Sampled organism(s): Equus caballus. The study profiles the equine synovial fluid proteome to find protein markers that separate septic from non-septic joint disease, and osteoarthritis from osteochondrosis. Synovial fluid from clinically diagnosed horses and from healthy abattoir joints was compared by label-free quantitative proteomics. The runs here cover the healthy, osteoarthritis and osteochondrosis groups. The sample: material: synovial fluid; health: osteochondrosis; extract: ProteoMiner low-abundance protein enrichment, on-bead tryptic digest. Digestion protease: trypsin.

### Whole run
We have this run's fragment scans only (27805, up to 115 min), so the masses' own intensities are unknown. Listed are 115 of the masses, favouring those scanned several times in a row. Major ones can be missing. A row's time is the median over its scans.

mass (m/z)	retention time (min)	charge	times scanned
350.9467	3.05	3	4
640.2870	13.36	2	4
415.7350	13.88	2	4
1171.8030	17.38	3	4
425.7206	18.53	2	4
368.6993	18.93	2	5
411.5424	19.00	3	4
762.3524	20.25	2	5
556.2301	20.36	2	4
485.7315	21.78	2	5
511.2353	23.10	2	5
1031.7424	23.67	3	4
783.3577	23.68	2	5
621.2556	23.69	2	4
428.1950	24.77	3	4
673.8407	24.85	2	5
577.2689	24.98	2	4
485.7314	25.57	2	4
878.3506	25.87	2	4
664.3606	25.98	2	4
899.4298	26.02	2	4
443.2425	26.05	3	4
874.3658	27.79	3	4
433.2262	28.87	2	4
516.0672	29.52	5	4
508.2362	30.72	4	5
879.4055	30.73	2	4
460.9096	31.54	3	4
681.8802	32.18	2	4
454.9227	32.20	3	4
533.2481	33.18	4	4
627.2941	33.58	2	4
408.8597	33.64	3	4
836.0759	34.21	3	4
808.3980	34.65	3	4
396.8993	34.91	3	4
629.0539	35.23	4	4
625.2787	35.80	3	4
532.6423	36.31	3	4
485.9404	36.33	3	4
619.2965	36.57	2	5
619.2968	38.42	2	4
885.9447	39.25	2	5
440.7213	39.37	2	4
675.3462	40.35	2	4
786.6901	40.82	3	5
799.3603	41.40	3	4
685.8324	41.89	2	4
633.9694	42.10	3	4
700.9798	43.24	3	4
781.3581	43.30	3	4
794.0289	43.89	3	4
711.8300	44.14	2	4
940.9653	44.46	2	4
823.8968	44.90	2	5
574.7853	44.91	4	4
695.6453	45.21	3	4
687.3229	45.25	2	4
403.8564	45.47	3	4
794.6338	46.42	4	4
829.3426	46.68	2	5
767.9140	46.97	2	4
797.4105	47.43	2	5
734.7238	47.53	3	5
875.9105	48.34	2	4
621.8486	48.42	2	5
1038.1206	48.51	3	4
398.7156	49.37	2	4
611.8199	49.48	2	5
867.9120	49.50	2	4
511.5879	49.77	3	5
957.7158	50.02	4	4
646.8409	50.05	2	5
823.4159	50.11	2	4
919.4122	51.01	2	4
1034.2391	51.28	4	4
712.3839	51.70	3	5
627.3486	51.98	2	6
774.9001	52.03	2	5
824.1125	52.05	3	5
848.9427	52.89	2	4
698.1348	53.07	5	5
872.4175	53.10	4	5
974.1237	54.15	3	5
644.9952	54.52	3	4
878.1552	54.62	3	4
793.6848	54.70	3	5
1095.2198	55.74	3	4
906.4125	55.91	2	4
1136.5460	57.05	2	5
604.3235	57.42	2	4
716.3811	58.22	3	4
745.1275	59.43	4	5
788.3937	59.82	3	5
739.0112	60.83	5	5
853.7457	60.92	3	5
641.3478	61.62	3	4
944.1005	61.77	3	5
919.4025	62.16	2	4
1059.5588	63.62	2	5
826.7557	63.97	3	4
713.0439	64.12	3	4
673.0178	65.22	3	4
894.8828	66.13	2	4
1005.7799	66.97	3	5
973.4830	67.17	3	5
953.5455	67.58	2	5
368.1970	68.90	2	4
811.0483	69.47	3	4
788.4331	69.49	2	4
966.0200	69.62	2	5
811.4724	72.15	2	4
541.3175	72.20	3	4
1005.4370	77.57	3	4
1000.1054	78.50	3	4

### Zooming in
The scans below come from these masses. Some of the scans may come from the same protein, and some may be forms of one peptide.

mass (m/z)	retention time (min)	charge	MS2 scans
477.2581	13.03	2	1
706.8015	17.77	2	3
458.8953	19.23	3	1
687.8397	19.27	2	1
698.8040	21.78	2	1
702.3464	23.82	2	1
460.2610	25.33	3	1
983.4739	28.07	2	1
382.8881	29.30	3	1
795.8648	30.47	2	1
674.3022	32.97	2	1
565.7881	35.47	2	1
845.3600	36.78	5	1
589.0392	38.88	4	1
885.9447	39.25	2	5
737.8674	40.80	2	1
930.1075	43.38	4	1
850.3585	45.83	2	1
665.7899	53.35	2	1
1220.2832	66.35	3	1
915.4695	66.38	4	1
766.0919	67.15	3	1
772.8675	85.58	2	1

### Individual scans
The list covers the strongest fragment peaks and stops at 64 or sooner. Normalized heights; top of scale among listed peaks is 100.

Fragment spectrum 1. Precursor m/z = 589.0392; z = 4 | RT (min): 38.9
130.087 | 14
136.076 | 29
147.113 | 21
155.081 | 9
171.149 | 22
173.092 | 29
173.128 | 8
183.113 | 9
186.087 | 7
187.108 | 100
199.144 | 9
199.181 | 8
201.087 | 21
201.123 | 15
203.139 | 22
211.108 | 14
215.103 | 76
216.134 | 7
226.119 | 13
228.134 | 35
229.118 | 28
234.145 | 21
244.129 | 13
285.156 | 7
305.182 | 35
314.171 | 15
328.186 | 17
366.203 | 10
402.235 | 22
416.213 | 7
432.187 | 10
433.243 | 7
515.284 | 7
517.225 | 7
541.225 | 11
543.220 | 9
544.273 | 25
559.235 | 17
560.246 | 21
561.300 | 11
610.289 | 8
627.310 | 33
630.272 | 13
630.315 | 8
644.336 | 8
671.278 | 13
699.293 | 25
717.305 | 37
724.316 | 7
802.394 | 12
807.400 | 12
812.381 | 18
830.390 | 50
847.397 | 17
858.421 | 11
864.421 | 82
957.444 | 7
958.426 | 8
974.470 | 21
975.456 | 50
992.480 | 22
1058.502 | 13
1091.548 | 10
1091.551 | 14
Peak identities: no assignments
Proposed peptides: no confident match

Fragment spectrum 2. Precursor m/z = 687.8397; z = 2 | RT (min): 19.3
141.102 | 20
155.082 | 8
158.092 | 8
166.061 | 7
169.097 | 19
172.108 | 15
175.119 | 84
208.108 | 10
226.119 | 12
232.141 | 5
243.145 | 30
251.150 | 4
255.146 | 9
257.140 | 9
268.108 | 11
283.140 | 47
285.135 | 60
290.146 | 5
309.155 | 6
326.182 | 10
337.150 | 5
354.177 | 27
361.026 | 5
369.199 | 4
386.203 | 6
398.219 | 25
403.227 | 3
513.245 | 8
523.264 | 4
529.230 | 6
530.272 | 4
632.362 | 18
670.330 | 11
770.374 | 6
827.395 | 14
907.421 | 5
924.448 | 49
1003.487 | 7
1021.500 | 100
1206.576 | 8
Peak identities: 175.119 = y1, 232.141 = y2, 369.199 = y3, 529.230 = y4, 770.374 = y7, 827.395 = y8, 924.448 = y9, 1021.500 = y10, 1206.576 = y12, 169.097 = b2, 226.119 = b3, 354.177 = b4, 158.092 = y1-17, 907.421 = y9-17, 208.108 = b3-18, 337.150 = b4-17, 530.272 = b6-18, 141.102 = a2, 326.182 = a4, 155.082 = int. PG, 283.140 = int. PGQ, 309.155 = int. PPGG
Proposed peptides:
1. APGQPPGGALC(+57.02)HGR [0.99]
From: Integrin beta-like protein 1 (ITGBL1, A0A9L0SZM1)

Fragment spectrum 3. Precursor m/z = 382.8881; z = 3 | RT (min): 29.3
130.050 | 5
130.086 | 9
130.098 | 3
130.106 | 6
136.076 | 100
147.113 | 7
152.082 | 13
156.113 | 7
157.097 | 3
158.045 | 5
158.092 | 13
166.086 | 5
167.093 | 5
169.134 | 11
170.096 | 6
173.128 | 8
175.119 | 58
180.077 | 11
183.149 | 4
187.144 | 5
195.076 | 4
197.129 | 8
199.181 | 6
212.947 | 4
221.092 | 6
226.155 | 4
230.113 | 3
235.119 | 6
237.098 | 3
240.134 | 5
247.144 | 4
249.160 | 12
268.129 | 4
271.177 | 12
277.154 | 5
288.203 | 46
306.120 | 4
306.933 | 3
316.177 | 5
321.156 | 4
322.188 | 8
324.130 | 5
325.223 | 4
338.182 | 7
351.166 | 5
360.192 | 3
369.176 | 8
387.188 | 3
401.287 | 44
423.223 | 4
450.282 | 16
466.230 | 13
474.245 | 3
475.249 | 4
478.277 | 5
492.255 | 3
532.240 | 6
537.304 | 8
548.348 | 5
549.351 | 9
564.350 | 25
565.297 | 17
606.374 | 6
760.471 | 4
Peak identities: 175.119 = y1, 288.203 = y2, 401.287 = y3, 564.350 = y4, 760.471 = y6, 387.188 = b3, 158.092 = y1-17, 271.177 = y2-17, 369.176 = b3-18, 466.230 = b4-18, 565.297 = b5-18, 169.134 = int. PV-28, 197.129 = int. PV, 226.155 = int. KP, 249.160 = int. YI-28, 277.154 = int. YI, 325.223 = int. KPV, 360.192 = int. PVY, 136.076 = immonium Y
Proposed peptides:
1. EEKPVYILR [0.99]
From: Cadherin-6 (CDH6, F6X200)

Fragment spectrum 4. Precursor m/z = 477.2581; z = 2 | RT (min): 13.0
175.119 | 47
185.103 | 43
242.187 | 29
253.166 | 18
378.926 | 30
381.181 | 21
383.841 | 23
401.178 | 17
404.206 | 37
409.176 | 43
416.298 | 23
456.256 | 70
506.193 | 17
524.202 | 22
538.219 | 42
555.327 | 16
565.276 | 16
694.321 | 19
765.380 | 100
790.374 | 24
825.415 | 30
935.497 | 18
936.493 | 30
Peak identities: 416.298 = y3, 409.176 = b3, 538.219 = b4, 694.321 = b5, 404.206 = b6^2+, 242.187 = y2-18, 790.374 = b6-17, 381.181 = a3
Proposed peptides:
1. LDRERLK plus an aluminium ion in place of three protons (+23.958 Da), site not determined [0.90]
From: Otoferlin (OTOF, A0A3Q2HB77)

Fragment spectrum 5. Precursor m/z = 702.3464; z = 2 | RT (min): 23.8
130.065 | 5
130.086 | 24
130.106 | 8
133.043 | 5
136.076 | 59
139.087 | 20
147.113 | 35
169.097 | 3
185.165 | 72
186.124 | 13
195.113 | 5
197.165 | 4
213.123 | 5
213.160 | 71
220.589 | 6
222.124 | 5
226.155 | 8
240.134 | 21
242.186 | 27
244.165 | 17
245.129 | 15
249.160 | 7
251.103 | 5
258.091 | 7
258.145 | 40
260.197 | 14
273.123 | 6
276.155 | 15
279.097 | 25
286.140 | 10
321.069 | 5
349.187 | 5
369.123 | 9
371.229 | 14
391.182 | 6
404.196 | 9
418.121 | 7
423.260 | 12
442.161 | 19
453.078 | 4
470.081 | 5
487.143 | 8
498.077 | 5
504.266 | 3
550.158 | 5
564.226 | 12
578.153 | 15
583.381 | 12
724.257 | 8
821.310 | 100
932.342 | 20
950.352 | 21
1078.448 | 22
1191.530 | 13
Peak identities: no assignments
Proposed peptides: unidentified

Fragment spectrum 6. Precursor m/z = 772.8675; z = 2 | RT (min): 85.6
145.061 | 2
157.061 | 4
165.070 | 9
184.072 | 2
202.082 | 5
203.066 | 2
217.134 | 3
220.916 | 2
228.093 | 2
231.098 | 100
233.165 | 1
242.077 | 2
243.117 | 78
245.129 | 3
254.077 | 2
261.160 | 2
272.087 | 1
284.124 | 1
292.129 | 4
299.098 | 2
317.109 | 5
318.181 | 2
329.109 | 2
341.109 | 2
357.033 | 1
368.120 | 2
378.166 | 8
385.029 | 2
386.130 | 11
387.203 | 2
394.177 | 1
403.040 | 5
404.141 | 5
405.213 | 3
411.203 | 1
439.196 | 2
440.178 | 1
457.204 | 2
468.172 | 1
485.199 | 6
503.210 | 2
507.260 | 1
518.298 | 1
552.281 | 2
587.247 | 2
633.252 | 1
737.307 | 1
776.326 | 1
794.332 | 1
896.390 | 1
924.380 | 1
Peak identities: 231.098 = y2, 378.166 = y3, 202.082 = b2, 317.109 = b3, 404.141 = b4, 503.210 = b5, 737.307 = b7, 794.332 = b8, 184.072 = b2-18, 299.098 = b3-18, 386.130 = b4-18, 485.199 = b5-18, 776.326 = b8-18, 145.061 = int. SG, 203.066 = int. SD, 217.134 = int. FP-28, 233.165 = int. FL-28, 245.129 = int. FP, 261.160 = int. FL, 292.129 = int. FSG, 318.181 = int. GFL, 405.213 = int. SGFL, 439.196 = int. FSGF
Proposed peptides:
1. (+57.02)-GSDSVFSGFLLFPD [0.75]
From: Adiponectin B (ADIB, A0A3B0ITF5), if the peptide is right

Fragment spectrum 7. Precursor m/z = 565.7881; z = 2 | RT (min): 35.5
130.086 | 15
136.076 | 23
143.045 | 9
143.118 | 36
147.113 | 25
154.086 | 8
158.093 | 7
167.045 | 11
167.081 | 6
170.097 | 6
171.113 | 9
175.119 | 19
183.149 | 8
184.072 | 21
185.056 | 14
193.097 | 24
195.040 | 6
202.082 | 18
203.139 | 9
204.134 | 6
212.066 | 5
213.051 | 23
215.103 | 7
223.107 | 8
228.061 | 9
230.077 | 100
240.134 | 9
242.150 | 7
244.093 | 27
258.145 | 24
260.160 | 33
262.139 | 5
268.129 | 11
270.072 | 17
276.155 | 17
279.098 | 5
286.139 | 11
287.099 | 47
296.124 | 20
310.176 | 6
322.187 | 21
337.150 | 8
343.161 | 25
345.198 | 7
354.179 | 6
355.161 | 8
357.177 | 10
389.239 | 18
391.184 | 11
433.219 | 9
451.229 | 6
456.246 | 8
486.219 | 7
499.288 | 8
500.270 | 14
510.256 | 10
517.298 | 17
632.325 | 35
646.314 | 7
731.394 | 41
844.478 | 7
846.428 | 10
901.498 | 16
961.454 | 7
Peak identities: 147.113 = y1, 276.155 = y2, 389.239 = y3, 517.298 = y4, 632.325 = y5, 731.394 = y6, 844.478 = y7, 901.498 = y8, 230.077 = b2, 287.099 = b3, 130.086 = y1-17, 258.145 = y2-18, 499.288 = y4-18, 500.270 = y4-17, 212.066 = b2-18, 213.051 = b2-17, 270.072 = b3-17, 202.082 = a2, 143.118 = int. GL-28, 171.113 = int. GL, 215.103 = int. VD, 242.150 = int. QL, 244.093 = int. DQ, 286.139 = int. DGL, 343.161 = int. VDQ, 357.177 = int. DQL, 456.246 = int. LVDQ, 486.219 = int. DQLE
Proposed peptides:
1. NDGLVDQLEK [0.99]
From: Serpin family D member 1 (SERPIND1, F7BM31)

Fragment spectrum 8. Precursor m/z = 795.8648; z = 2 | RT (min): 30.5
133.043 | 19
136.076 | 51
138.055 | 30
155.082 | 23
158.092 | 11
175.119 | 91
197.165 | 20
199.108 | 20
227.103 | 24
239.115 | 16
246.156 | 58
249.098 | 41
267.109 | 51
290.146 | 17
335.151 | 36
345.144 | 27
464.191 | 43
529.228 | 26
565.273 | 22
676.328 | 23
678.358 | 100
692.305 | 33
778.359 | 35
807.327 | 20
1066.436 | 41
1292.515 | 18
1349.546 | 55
Peak identities: 175.119 = y1, 335.151 = y2, 464.191 = y3, 692.305 = y5, 807.327 = y6, 1066.436 = y8, 1292.515 = y10, 1349.546 = y11, 158.092 = y1-17, 133.043 = immonium C(cam)
Proposed peptides:
1. KIGPEC(+57.02)VDIDEC(+57.02)R [0.99]
From: EGF-containing fibulin-like extracellular matrix protein 2 (EFEMP2, A0A5F5PL54)

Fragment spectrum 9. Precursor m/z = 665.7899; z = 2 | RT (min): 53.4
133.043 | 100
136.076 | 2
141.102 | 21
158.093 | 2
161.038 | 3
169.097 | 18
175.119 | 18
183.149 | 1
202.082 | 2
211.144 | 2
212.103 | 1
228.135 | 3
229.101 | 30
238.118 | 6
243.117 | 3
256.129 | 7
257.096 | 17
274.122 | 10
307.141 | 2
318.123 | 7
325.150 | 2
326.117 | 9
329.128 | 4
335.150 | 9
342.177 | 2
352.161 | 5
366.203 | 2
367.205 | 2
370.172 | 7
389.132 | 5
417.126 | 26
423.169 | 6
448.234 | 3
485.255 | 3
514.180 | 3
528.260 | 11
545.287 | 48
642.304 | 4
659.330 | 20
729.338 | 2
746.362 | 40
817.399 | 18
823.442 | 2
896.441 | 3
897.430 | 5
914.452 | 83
Peak identities: no assignments
Proposed peptides: no peptide assigned

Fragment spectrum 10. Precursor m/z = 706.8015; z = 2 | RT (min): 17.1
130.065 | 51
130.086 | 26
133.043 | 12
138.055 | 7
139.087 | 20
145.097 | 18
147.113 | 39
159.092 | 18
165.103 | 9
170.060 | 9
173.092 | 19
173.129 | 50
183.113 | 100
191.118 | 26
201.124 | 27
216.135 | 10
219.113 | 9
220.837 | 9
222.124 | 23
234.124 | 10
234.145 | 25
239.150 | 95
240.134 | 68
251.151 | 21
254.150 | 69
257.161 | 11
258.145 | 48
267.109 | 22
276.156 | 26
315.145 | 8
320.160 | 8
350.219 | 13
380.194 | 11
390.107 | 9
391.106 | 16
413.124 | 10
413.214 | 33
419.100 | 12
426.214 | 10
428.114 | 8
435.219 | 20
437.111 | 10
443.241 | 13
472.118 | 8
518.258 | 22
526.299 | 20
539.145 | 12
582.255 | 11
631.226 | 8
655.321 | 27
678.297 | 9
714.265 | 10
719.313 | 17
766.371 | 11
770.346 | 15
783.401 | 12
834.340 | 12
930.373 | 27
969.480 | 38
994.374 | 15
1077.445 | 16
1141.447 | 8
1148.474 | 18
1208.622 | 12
Peak identities: 147.113 = y1, 234.145 = y2, 435.219 = y4, 582.255 = y5, 719.313 = y6, 834.340 = y7, 994.374 = y8, 1141.447 = y9, 201.124 = b2, 130.086 = y1-17, 216.135 = y2-18, 518.258 = y5-64, 770.346 = y7-64, 930.373 = y8-64, 1077.445 = y9-64, 1148.474 = y10-64, 183.113 = b2-18, 254.150 = b3-18, 173.129 = a2, 320.160 = int. TAF, 413.124 = int. C(+57.02)DH, 133.043 = immonium C(cam)
Proposed peptides:
1. VTAFC(+57.02)DHM(+15.99)SNSK [0.99]
From: Adiponectin B (ADIB, A0A3B0ITF5)

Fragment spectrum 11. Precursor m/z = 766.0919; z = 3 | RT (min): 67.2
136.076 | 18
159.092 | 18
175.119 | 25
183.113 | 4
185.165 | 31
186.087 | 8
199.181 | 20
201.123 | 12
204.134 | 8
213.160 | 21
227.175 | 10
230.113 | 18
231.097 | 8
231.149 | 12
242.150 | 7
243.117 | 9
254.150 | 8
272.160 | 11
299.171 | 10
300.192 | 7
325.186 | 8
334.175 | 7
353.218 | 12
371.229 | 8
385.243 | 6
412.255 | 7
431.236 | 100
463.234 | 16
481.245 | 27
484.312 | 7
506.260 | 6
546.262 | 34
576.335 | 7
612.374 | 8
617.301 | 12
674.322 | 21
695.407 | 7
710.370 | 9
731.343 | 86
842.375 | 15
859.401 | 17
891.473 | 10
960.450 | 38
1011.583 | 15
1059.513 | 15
Peak identities: 175.119 = y1, 431.236 = y4, 546.262 = y5, 617.301 = y6, 674.322 = y7, 731.343 = y8, 859.401 = y9, 960.450 = y10, 1059.513 = y11, 213.160 = b2, 300.192 = b3, 371.229 = b4, 484.312 = b5, 612.374 = b6, 1011.583 = b10, 842.375 = y9-17, 353.218 = b4-18, 695.407 = b7-18, 185.165 = a2, 183.113 = int. LS-18, 186.087 = int. QG, 199.181 = int. LL-28, 201.123 = int. LS, 227.175 = int. LL, 230.113 = int. QT, 242.150 = int. LQ, 254.150 = int. LSA-18, 272.160 = int. LSA, 299.171 = int. IQG, 385.243 = int. LSAL, 412.255 = int. IQGL
Proposed peptides:
1. VLSALQTIQGLLVTQGGAN(+0.98)GQAR [0.99]
From: Angiotensinogen (AGT, F6W4R2)

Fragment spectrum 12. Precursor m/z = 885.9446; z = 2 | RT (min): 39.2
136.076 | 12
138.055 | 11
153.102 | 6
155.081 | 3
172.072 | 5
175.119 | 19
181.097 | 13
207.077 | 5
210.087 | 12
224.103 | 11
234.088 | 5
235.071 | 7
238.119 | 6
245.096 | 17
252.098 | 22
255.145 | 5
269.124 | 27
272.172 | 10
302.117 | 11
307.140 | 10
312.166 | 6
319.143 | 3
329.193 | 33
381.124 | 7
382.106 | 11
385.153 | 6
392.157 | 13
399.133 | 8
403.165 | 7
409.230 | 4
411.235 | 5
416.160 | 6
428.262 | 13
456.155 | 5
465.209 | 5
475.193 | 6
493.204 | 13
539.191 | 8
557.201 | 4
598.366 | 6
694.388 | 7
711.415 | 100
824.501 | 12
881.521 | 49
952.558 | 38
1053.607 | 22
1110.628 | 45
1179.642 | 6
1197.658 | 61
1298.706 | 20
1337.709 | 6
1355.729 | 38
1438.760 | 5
Peak identities: 175.119 = y1, 272.172 = y2, 329.193 = y3, 428.262 = y4, 598.366 = y6, 172.072 = b2, 269.124 = b3, 255.145 = y2-17, 312.166 = y3-17, 411.235 = y4-17, 252.098 = b3-17
Proposed peptides:
1. NGPMGTSGMAGLPGLVGPR via the M+2 peak [0.85]
From: Adiponectin B (ADIB, A0A3B0ITF5)

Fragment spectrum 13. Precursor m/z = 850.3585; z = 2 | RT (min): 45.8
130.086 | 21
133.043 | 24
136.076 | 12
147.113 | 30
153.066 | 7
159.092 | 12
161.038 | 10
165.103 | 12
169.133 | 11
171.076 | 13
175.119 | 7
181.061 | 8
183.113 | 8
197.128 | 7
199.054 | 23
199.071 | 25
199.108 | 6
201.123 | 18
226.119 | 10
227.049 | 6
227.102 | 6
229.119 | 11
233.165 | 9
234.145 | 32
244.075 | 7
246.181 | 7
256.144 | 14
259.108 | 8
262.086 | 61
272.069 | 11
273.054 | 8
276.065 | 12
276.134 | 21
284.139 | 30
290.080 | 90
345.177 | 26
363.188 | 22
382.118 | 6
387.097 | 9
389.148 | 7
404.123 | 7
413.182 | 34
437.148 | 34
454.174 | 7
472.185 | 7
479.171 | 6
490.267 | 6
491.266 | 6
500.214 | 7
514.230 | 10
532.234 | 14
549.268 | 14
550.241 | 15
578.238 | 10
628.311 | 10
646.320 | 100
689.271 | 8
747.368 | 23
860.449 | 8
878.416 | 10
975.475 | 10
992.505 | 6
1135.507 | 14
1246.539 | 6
Peak identities: 147.113 = y1, 234.145 = y2, 363.188 = y3, 549.268 = y4, 646.320 = y5, 747.368 = y6, 860.449 = y7, 975.475 = y8, 1135.507 = y9, 290.080 = b2, 437.148 = b3, 130.086 = y1-17, 345.177 = y3-18, 532.234 = y4-17, 628.311 = y5-18, 1246.539 = y10-17, 272.069 = b2-18, 133.043 = a1, 262.086 = a2, 199.108 = int. TP, 201.123 = int. DI-28, 229.119 = int. DI, 256.144 = int. PW-28, 276.065 = int. C(+57.02)D, 276.134 = int. FQ, 284.139 = int. PW, 389.148 = int. C(+57.02)DI, 404.123 = int. QC(+57.02)D, 413.182 = int. PWE, 500.214 = int. PWES, 514.230 = int. TPWE, 159.092 = immonium W
Proposed peptides:
1. C(+57.02)EFQC(+57.02)DITPWESK [0.99]
From: Integrin beta-like protein 1 (ITGBL1, A0A9L0SZM1)

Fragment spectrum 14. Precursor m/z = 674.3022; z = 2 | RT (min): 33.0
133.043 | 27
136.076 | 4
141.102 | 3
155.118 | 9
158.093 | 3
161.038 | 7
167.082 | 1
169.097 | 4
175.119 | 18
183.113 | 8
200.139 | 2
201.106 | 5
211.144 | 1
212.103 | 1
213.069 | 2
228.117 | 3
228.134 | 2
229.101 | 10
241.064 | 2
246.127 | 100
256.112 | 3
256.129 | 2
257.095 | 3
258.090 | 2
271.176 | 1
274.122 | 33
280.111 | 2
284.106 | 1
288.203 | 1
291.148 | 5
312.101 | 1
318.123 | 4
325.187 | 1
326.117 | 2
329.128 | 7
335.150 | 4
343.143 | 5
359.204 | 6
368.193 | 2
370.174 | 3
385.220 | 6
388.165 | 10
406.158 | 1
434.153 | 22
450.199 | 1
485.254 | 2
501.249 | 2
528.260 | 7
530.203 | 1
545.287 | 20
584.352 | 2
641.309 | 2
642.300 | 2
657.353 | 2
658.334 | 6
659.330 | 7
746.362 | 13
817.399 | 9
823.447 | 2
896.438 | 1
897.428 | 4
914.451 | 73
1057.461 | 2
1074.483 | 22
Peak identities: 175.119 = y1, 335.150 = y2, 545.287 = y4, 659.330 = y5, 746.362 = y6, 817.399 = y7, 914.451 = y8, 1074.483 = y9, 274.122 = b2, 434.153 = b3, 158.093 = y1-17, 318.123 = y2-17, 528.260 = y4-17, 642.300 = y5-17, 896.438 = y8-18, 897.428 = y8-17, 1057.461 = y9-17, 256.112 = b2-18, 133.043 = a1, 246.127 = a2, 406.158 = a3, 141.102 = int. PA-28, 169.097 = int. PA, 211.144 = int. PL, 212.103 = int. NP, 256.129 = int. PAS, 258.090 = int. C(+57.02)P, 325.187 = int. NPL, 329.128 = int. C(+57.02)PA, 370.174 = int. PASN
Proposed peptides:
1. C(+57.02)LC(+57.02)PASNPLC(+57.02)R [0.99]
From: EGF-containing fibulin-like extracellular matrix protein 2 (EFEMP2, A0A5F5PL54)

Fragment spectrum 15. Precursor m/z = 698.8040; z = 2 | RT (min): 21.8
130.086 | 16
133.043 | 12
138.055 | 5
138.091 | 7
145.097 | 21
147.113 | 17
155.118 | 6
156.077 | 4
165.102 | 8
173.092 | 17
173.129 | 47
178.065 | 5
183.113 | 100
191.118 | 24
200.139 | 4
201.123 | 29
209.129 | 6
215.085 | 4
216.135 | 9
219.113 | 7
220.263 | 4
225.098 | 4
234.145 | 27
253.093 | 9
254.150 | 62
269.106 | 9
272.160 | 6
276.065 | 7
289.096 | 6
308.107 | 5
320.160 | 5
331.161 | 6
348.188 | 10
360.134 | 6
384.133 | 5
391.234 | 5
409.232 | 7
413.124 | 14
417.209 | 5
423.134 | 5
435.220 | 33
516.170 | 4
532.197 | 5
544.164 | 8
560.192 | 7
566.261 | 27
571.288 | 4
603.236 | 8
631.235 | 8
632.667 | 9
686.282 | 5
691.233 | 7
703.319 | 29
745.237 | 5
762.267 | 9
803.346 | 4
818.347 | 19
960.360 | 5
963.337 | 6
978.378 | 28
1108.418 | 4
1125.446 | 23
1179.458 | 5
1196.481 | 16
Relative to scan 10, the neutral mass is about 16.00 Da lighter. The peaks in common include that scan's b2, y1, y2 and y4. Shifted by that mass: scan 10's y5 to 566.261, y6 to 703.319, y7 to 818.347, y8 to 978.378, y9 to 1125.446.
Peak identities: 147.113 = y1, 234.145 = y2, 348.188 = y3, 435.220 = y4, 566.261 = y5, 703.319 = y6, 818.347 = y7, 978.378 = y8, 1125.446 = y9, 1196.481 = y10, 201.123 = b2, 272.160 = b3, 130.086 = y1-17, 216.135 = y2-18, 331.161 = y3-17, 417.209 = y4-18, 960.360 = y8-18, 1108.418 = y9-17, 1179.458 = y10-17, 183.113 = b2-18, 254.150 = b3-18, 173.129 = a2, 145.097 = int. TA-28, 173.092 = int. TA, 191.118 = int. AF-28, 219.113 = int. AF, 225.098 = int. DH-28, 253.093 = int. DH, 269.106 = int. HM, 276.065 = int. C(+57.02)D, 308.107 = int. FC(+57.02), 320.160 = int. TAF, 384.133 = int. DHM, 413.124 = int. C(+57.02)DH, 423.134 = int. FC(+57.02)D, 544.164 = int. C(+57.02)DHM, 560.192 = int. FC(+57.02)DH, 133.043 = immonium C(cam)
Proposed peptides:
1. VTAFC(+57.02)DHMSNSK [0.99]
From: Adiponectin B (ADIB, A0A3B0ITF5)

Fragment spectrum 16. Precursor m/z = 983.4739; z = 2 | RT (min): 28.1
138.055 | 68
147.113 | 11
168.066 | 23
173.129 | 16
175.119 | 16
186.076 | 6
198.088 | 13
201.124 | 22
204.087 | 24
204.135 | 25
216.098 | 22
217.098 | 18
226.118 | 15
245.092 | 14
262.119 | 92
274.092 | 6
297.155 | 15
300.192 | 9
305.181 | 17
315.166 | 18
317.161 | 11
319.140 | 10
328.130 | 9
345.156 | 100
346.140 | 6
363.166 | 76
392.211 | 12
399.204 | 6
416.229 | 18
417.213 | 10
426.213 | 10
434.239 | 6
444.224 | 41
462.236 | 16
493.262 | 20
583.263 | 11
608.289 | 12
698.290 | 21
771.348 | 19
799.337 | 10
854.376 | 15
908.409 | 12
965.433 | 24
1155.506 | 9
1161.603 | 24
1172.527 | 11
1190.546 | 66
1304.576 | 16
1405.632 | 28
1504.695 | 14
Peak identities: 147.113 = y1, 204.135 = y2, 305.181 = y3, 392.211 = y4, 493.262 = y5, 608.289 = y6, 771.348 = y7, 908.409 = y8, 965.433 = y9, 1190.546 = y11, 1304.576 = y12, 1405.632 = y13, 1504.695 = y14, 262.119 = b2, 363.166 = b3, 462.236 = b4, 1172.527 = y11-18, 245.092 = b2-17, 345.156 = b3-18, 346.140 = b3-17, 444.224 = b4-18, 434.239 = a4, 173.129 = int. TV-28, 198.088 = int. NT-18, 201.124 = int. TV, 216.098 = int. NT, 226.118 = int. PQ, 297.155 = int. NTV-18, 300.192 = int. TVV, 315.166 = int. NTV, 583.263 = int. PQGHY, 698.290 = int. PQGHYD
Proposed peptides:
1. FNTVVTNPQGHYDTSTGK [0.99]
From: Adiponectin B (ADIB, A0A3B0ITF5)

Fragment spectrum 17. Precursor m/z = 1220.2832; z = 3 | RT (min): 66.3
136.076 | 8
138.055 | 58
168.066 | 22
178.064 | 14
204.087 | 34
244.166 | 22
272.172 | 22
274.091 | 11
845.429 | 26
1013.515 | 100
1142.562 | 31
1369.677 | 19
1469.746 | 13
Peak identities: 272.172 = y2, 845.429 = y8, 1013.515 = y10, 1142.562 = y11, 1369.677 = y13, 136.076 = immonium Y
Proposed peptides:
1. AYANDKFNPNEQVEGVVVTLVNLEPAPGFSANPR via the M+2 peak [0.30]
2. AYANDKFNPN(+0.98)EQVEGVVVTLVNLEPAPGFSANPR via the M+1 peak [0.05]
3. AYAN(+0.98)DKFNPNEQVEGVVVTLVNLEPAPGFSANPR via the M+1 peak [0.05]
4. AYANDKFN(+0.98)PNEQVEGVVVTLVNLEPAPGFSANPR via the M+1 peak [0.05]
From: Cartilage intermediate layer protein 2 (CILP2, F7CCP9), if the peptide is right

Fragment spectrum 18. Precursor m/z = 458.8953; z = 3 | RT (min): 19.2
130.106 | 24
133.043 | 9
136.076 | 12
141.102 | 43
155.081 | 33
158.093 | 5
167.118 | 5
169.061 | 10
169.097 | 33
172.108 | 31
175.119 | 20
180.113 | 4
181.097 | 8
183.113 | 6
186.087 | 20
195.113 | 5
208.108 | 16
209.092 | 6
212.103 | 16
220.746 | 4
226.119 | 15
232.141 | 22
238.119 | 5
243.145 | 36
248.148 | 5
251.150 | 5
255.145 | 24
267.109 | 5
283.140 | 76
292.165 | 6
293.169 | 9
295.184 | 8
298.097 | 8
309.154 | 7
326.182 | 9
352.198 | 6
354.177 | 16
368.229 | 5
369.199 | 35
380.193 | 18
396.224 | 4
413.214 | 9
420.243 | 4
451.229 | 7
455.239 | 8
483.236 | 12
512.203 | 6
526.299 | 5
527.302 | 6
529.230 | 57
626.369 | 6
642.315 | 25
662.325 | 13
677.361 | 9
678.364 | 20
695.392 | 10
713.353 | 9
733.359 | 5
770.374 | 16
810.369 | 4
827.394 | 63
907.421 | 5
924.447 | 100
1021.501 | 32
The same neutral mass as scan 2, in a different charge state and at about the same time. Recurring here: that scan's y1, y2, y3, y4, y7, y8, y9 and y10.
Peak identities: 175.119 = y1, 232.141 = y2, 369.199 = y3, 529.230 = y4, 642.315 = y5, 713.353 = y6, 770.374 = y7, 827.394 = y8, 924.447 = y9, 1021.501 = y10, 169.097 = b2, 226.119 = b3, 354.177 = b4, 451.229 = b5, 662.325 = b8, 733.359 = b9, 158.093 = y1-17, 512.203 = y4-17, 810.369 = y8-17, 907.421 = y9-17, 208.108 = b3-18, 141.102 = a2, 326.182 = a4, 155.081 = int. PG, 167.118 = int. PP-28, 186.087 = int. GQ, 195.113 = int. PP, 212.103 = int. PGG, 283.140 = int. PGQ, 298.097 = int. C(+57.02)H, 309.154 = int. PPGG, 380.193 = int. PGQP, 396.224 = int. PGGAL, 133.043 = immonium C(cam)
Proposed peptides:
1. APGQPPGGALC(+57.02)HGR [0.99]
From: Integrin beta-like protein 1 (ITGBL1, A0A9L0SZM1)

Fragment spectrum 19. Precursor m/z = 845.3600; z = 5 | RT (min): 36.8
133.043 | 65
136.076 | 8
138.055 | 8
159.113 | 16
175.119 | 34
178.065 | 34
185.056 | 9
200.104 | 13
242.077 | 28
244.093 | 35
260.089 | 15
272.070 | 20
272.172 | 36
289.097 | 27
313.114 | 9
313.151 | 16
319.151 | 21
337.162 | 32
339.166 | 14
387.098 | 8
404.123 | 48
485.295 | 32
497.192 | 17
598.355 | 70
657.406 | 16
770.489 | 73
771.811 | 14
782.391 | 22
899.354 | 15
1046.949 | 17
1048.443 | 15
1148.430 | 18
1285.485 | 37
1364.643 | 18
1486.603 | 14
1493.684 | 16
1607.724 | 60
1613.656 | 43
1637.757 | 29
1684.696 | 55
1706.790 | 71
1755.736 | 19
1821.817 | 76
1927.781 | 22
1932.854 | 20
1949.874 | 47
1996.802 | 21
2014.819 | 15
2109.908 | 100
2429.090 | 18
Peak identities: 175.119 = y1, 272.172 = y2, 485.295 = y4, 1364.643 = y11, 1493.684 = y12, 1607.724 = y13, 1706.790 = y14, 1821.817 = y15, 1949.874 = y16, 2109.908 = y17, 200.104 = b2, 337.162 = b3, 497.192 = b4, 1148.430 = b10, 1285.485 = b11, 771.811 = b14^2+, 1613.656 = b15, 1684.696 = b16, 1755.736 = b17, 1927.781 = b19, 2014.819 = b20, 782.391 = y7-17, 1932.854 = y16-17, 1046.949 = y17-17^2+, 319.151 = b3-18, 1996.802 = b20-18, 1048.443 = b21-18^2+, 242.077 = int. GDS-18, 244.093 = int. QD, 260.089 = int. GDS, 289.097 = int. C(+57.02)Q, 404.123 = int. C(+57.02)QD, 133.043 = immonium C(cam), 136.076 = immonium Y
Proposed peptides:
1. AQHC(+57.02)SC(+57.02)EAGFHLSGAAAGDSVC(+57.02)QDVNEC(+57.02)ELYGQEGRPR [0.99]
From: Fibulin-7 (FBLN7, F6WD07)

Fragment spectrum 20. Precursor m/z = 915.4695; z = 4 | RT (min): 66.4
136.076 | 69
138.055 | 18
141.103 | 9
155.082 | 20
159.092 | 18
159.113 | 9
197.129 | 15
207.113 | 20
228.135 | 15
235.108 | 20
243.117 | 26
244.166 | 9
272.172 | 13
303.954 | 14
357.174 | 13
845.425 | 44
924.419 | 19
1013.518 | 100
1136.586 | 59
Peak identities: 272.172 = y2, 845.425 = y8, 1013.518 = y10, 235.108 = b2, 924.419 = b8, 207.113 = a2, 155.082 = int. PG, 228.135 = int. QV, 357.174 = int. EQV, 136.076 = immonium Y
Proposed peptides:
1. AYANDKFNPNEQVEGVVVTLVNLEPAPGFSANPR via the M+2 peak [0.55]
From: Cartilage intermediate layer protein 2 (CILP2, F7CCP9), if the peptide is right

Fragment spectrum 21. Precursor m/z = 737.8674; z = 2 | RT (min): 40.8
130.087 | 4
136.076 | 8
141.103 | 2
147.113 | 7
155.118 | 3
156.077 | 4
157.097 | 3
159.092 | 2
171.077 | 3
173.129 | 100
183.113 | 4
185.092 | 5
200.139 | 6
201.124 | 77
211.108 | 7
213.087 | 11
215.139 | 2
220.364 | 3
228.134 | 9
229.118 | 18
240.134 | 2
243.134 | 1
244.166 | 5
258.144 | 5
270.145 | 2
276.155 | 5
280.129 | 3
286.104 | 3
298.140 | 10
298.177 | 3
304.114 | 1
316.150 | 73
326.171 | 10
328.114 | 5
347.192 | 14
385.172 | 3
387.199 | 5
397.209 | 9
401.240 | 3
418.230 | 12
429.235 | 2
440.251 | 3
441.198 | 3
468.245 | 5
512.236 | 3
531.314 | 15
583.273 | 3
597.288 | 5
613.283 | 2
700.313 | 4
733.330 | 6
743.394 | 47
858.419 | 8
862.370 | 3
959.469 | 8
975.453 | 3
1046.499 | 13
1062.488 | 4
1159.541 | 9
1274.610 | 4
Peak identities: 147.113 = y1, 276.155 = y2, 347.192 = y3, 418.230 = y4, 531.314 = y5, 743.394 = y7, 858.419 = y8, 959.469 = y9, 1046.499 = y10, 1274.610 = y12, 201.124 = b2, 316.150 = b3, 429.235 = b4, 130.087 = y1-17, 258.144 = y2-18, 183.113 = b2-18, 298.140 = b3-18, 173.129 = a2, 401.240 = a4, 185.092 = int. DP-28, 213.087 = int. DP, 229.118 = int. LD, 286.104 = int. STD-18, 304.114 = int. STD, 326.171 = int. PDL, 328.114 = int. DPD, 397.209 = int. PDLA, 441.198 = int. DPDL, 468.245 = int. PDLAA, 597.288 = int. PDLAAE
Proposed peptides:
1. SLDLSTDPDLAAEK [0.99]
From: Angiotensinogen (AGT, F6W4R2)

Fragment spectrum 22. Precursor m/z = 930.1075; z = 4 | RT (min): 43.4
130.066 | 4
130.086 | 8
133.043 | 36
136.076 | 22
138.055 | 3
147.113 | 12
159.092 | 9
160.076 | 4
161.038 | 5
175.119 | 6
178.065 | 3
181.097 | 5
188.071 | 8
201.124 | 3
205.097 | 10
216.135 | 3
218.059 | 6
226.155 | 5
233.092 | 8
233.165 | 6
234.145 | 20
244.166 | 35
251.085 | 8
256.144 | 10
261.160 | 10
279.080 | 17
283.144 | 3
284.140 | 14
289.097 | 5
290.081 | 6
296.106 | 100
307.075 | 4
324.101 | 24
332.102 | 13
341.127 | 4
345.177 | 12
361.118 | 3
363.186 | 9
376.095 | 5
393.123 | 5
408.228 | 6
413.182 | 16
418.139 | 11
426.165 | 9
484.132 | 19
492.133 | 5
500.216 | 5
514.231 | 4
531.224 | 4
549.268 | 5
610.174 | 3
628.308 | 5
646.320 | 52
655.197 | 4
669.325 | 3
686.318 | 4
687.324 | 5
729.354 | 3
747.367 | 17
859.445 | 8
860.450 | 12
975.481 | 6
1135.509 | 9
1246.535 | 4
Against scan 13, this peptide measures about 2017.70 Da heavier. The peaks in common include scan 13's y2, y3, y4, y5, y6, y7, y8 and y9.
Peak identities: 147.113 = y1, 234.145 = y2, 363.186 = y3, 549.268 = y4, 646.320 = y5, 747.367 = y6, 860.450 = y7, 975.481 = y8, 1135.509 = y9, 324.101 = b2, 484.132 = b3, 655.197 = b5, 130.086 = y1-17, 216.135 = y2-18, 345.177 = y3-18, 628.308 = y5-18, 729.354 = y6-18, 1246.535 = y10-17, 133.043 = a1, 296.106 = a2, 218.059 = int. C(+57.02)G, 256.144 = int. PW-28, 284.140 = int. PW, 289.097 = int. QC(+57.02), 290.081 = int. C(+57.02)E, 332.102 = int. C(+57.02)GN, 361.118 = int. C(+57.02)EA, 413.182 = int. PWE, 418.139 = int. C(+57.02)EAG, 492.133 = int. C(+57.02)GNC(+57.02), 500.216 = int. PWES, 514.231 = int. TPWE, 136.076 = immonium Y, 159.092 = immonium W
Proposed peptides:
1. C(+57.02)YC(+57.02)GNC(+57.02)YC(+57.02)EAGWHGDKC(+57.02)EFQC(+57.02)DITPWESK [0.90]
From: Integrin beta-like protein 1 (ITGBL1, A0A9L0SZM1)

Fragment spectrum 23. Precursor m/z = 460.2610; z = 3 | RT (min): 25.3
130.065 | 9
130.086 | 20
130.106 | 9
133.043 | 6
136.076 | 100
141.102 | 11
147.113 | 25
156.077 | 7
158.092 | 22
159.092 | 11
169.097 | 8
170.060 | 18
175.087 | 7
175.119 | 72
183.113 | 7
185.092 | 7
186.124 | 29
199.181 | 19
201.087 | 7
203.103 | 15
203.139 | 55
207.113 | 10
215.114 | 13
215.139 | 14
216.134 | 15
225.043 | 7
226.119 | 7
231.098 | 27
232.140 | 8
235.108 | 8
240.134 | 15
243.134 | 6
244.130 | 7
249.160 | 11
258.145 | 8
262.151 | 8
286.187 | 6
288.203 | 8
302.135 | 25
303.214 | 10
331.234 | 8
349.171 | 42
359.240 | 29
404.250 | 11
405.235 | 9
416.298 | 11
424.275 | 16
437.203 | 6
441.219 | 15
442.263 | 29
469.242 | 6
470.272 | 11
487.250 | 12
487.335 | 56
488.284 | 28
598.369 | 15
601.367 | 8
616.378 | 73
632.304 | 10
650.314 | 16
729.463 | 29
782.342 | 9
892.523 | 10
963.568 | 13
Peak identities: 147.113 = y1, 303.214 = y2, 416.298 = y3, 487.335 = y4, 616.378 = y5, 729.463 = y6, 892.523 = y7, 963.568 = y8, 186.124 = b2, 487.250 = b5, 244.130 = b5^2+, 650.314 = b6, 130.086 = y1-17, 286.187 = y2-17, 598.369 = y5-18, 169.097 = b2-17, 469.242 = b5-18, 632.304 = b6-18, 302.135 = int. TEA, 470.272 = int. EAIR, 136.076 = immonium Y
Proposed peptides:
1. GKTEAYLEAIRK [0.99]
From: Secretogranin-3 (SCG3, A0A9L0RZR1)

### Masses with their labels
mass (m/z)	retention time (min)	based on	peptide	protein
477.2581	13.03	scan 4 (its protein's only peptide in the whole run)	LDRERLK with an aluminium ion in place of three protons (+23.958 Da); the site is not settled	OTOF (rests on one peptide)
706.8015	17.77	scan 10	VTAFC(+57.02)DHM(+15.99)SNSK	ADIB
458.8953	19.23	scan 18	APGQPPGGALC(+57.02)HGR	ITGBL1
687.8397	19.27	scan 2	APGQPPGGALC(+57.02)HGR	ITGBL1
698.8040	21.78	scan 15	VTAFC(+57.02)DHMSNSK	ADIB
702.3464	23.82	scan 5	unlabelled	-
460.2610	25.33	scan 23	GKTEAYLEAIRK	SCG3
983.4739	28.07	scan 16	FNTVVTNPQGHYDTSTGK	ADIB
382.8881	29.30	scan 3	EEKPVYILR	CDH6
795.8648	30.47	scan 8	KIGPEC(+57.02)VDIDEC(+57.02)R	EFEMP2
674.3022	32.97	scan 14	C(+57.02)LC(+57.02)PASNPLC(+57.02)R	EFEMP2
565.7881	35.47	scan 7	NDGLVDQLEK	SERPIND1
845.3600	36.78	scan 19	AQHC(+57.02)SC(+57.02)EAGFHLSGAAAGDSVC(+57.02)QDVNEC(+57.02)ELYGQEGRPR	FBLN7
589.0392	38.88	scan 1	unlabelled	-
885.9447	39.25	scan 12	NGPMGTSGMAGLPGLVGPR via the M+2 peak	ADIB
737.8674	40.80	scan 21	SLDLSTDPDLAAEK	AGT
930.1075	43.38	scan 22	C(+57.02)YC(+57.02)GNC(+57.02)YC(+57.02)EAGWHGDKC(+57.02)EFQC(+57.02)DITPWESK	ITGBL1
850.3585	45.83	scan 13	C(+57.02)EFQC(+57.02)DITPWESK	ITGBL1
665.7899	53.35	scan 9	unlabelled	-
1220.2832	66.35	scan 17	AYANDKFNPNEQVEGVVVTLVNLEPAPGFSANPR via the M+2 peak (only a guess)	CILP2, if the peptide is right
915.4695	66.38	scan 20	AYANDKFNPNEQVEGVVVTLVNLEPAPGFSANPR via the M+2 peak (uncertain)	CILP2, if the peptide is right
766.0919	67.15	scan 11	VLSALQTIQGLLVTQGGAN(+0.98)GQAR	AGT
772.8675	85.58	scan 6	(+57.02)-GSDSVFSGFLLFPD (uncertain)	ADIB, if the peptide is right

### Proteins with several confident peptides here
- Scans 2, 13, 18 and 22: 3 peptides of Integrin beta-like protein 1 (ITGBL1, A0A9L0SZM1). These scans cover residues 53-66 and 200-228 of its 494 residues.
- Scans 8 and 14: 2 peptides of EGF-containing fibulin-like extracellular matrix protein 2 (EFEMP2, A0A5F5PL54). These scans cover residues 231-243 and 401-411 of its 517 residues.
- Scans 10, 12, 15 and 16: 3 peptides of Adiponectin B (ADIB, A0A3B0ITF5). These scans cover residues 105-123, 158-175 and 207-218 of its 263 residues. Scan 6 may belong here too.
- Scans 11 and 21: 2 peptides of Angiotensinogen (AGT, F6W4R2). These scans cover residues 195-217 and 253-266 of its 499 residues.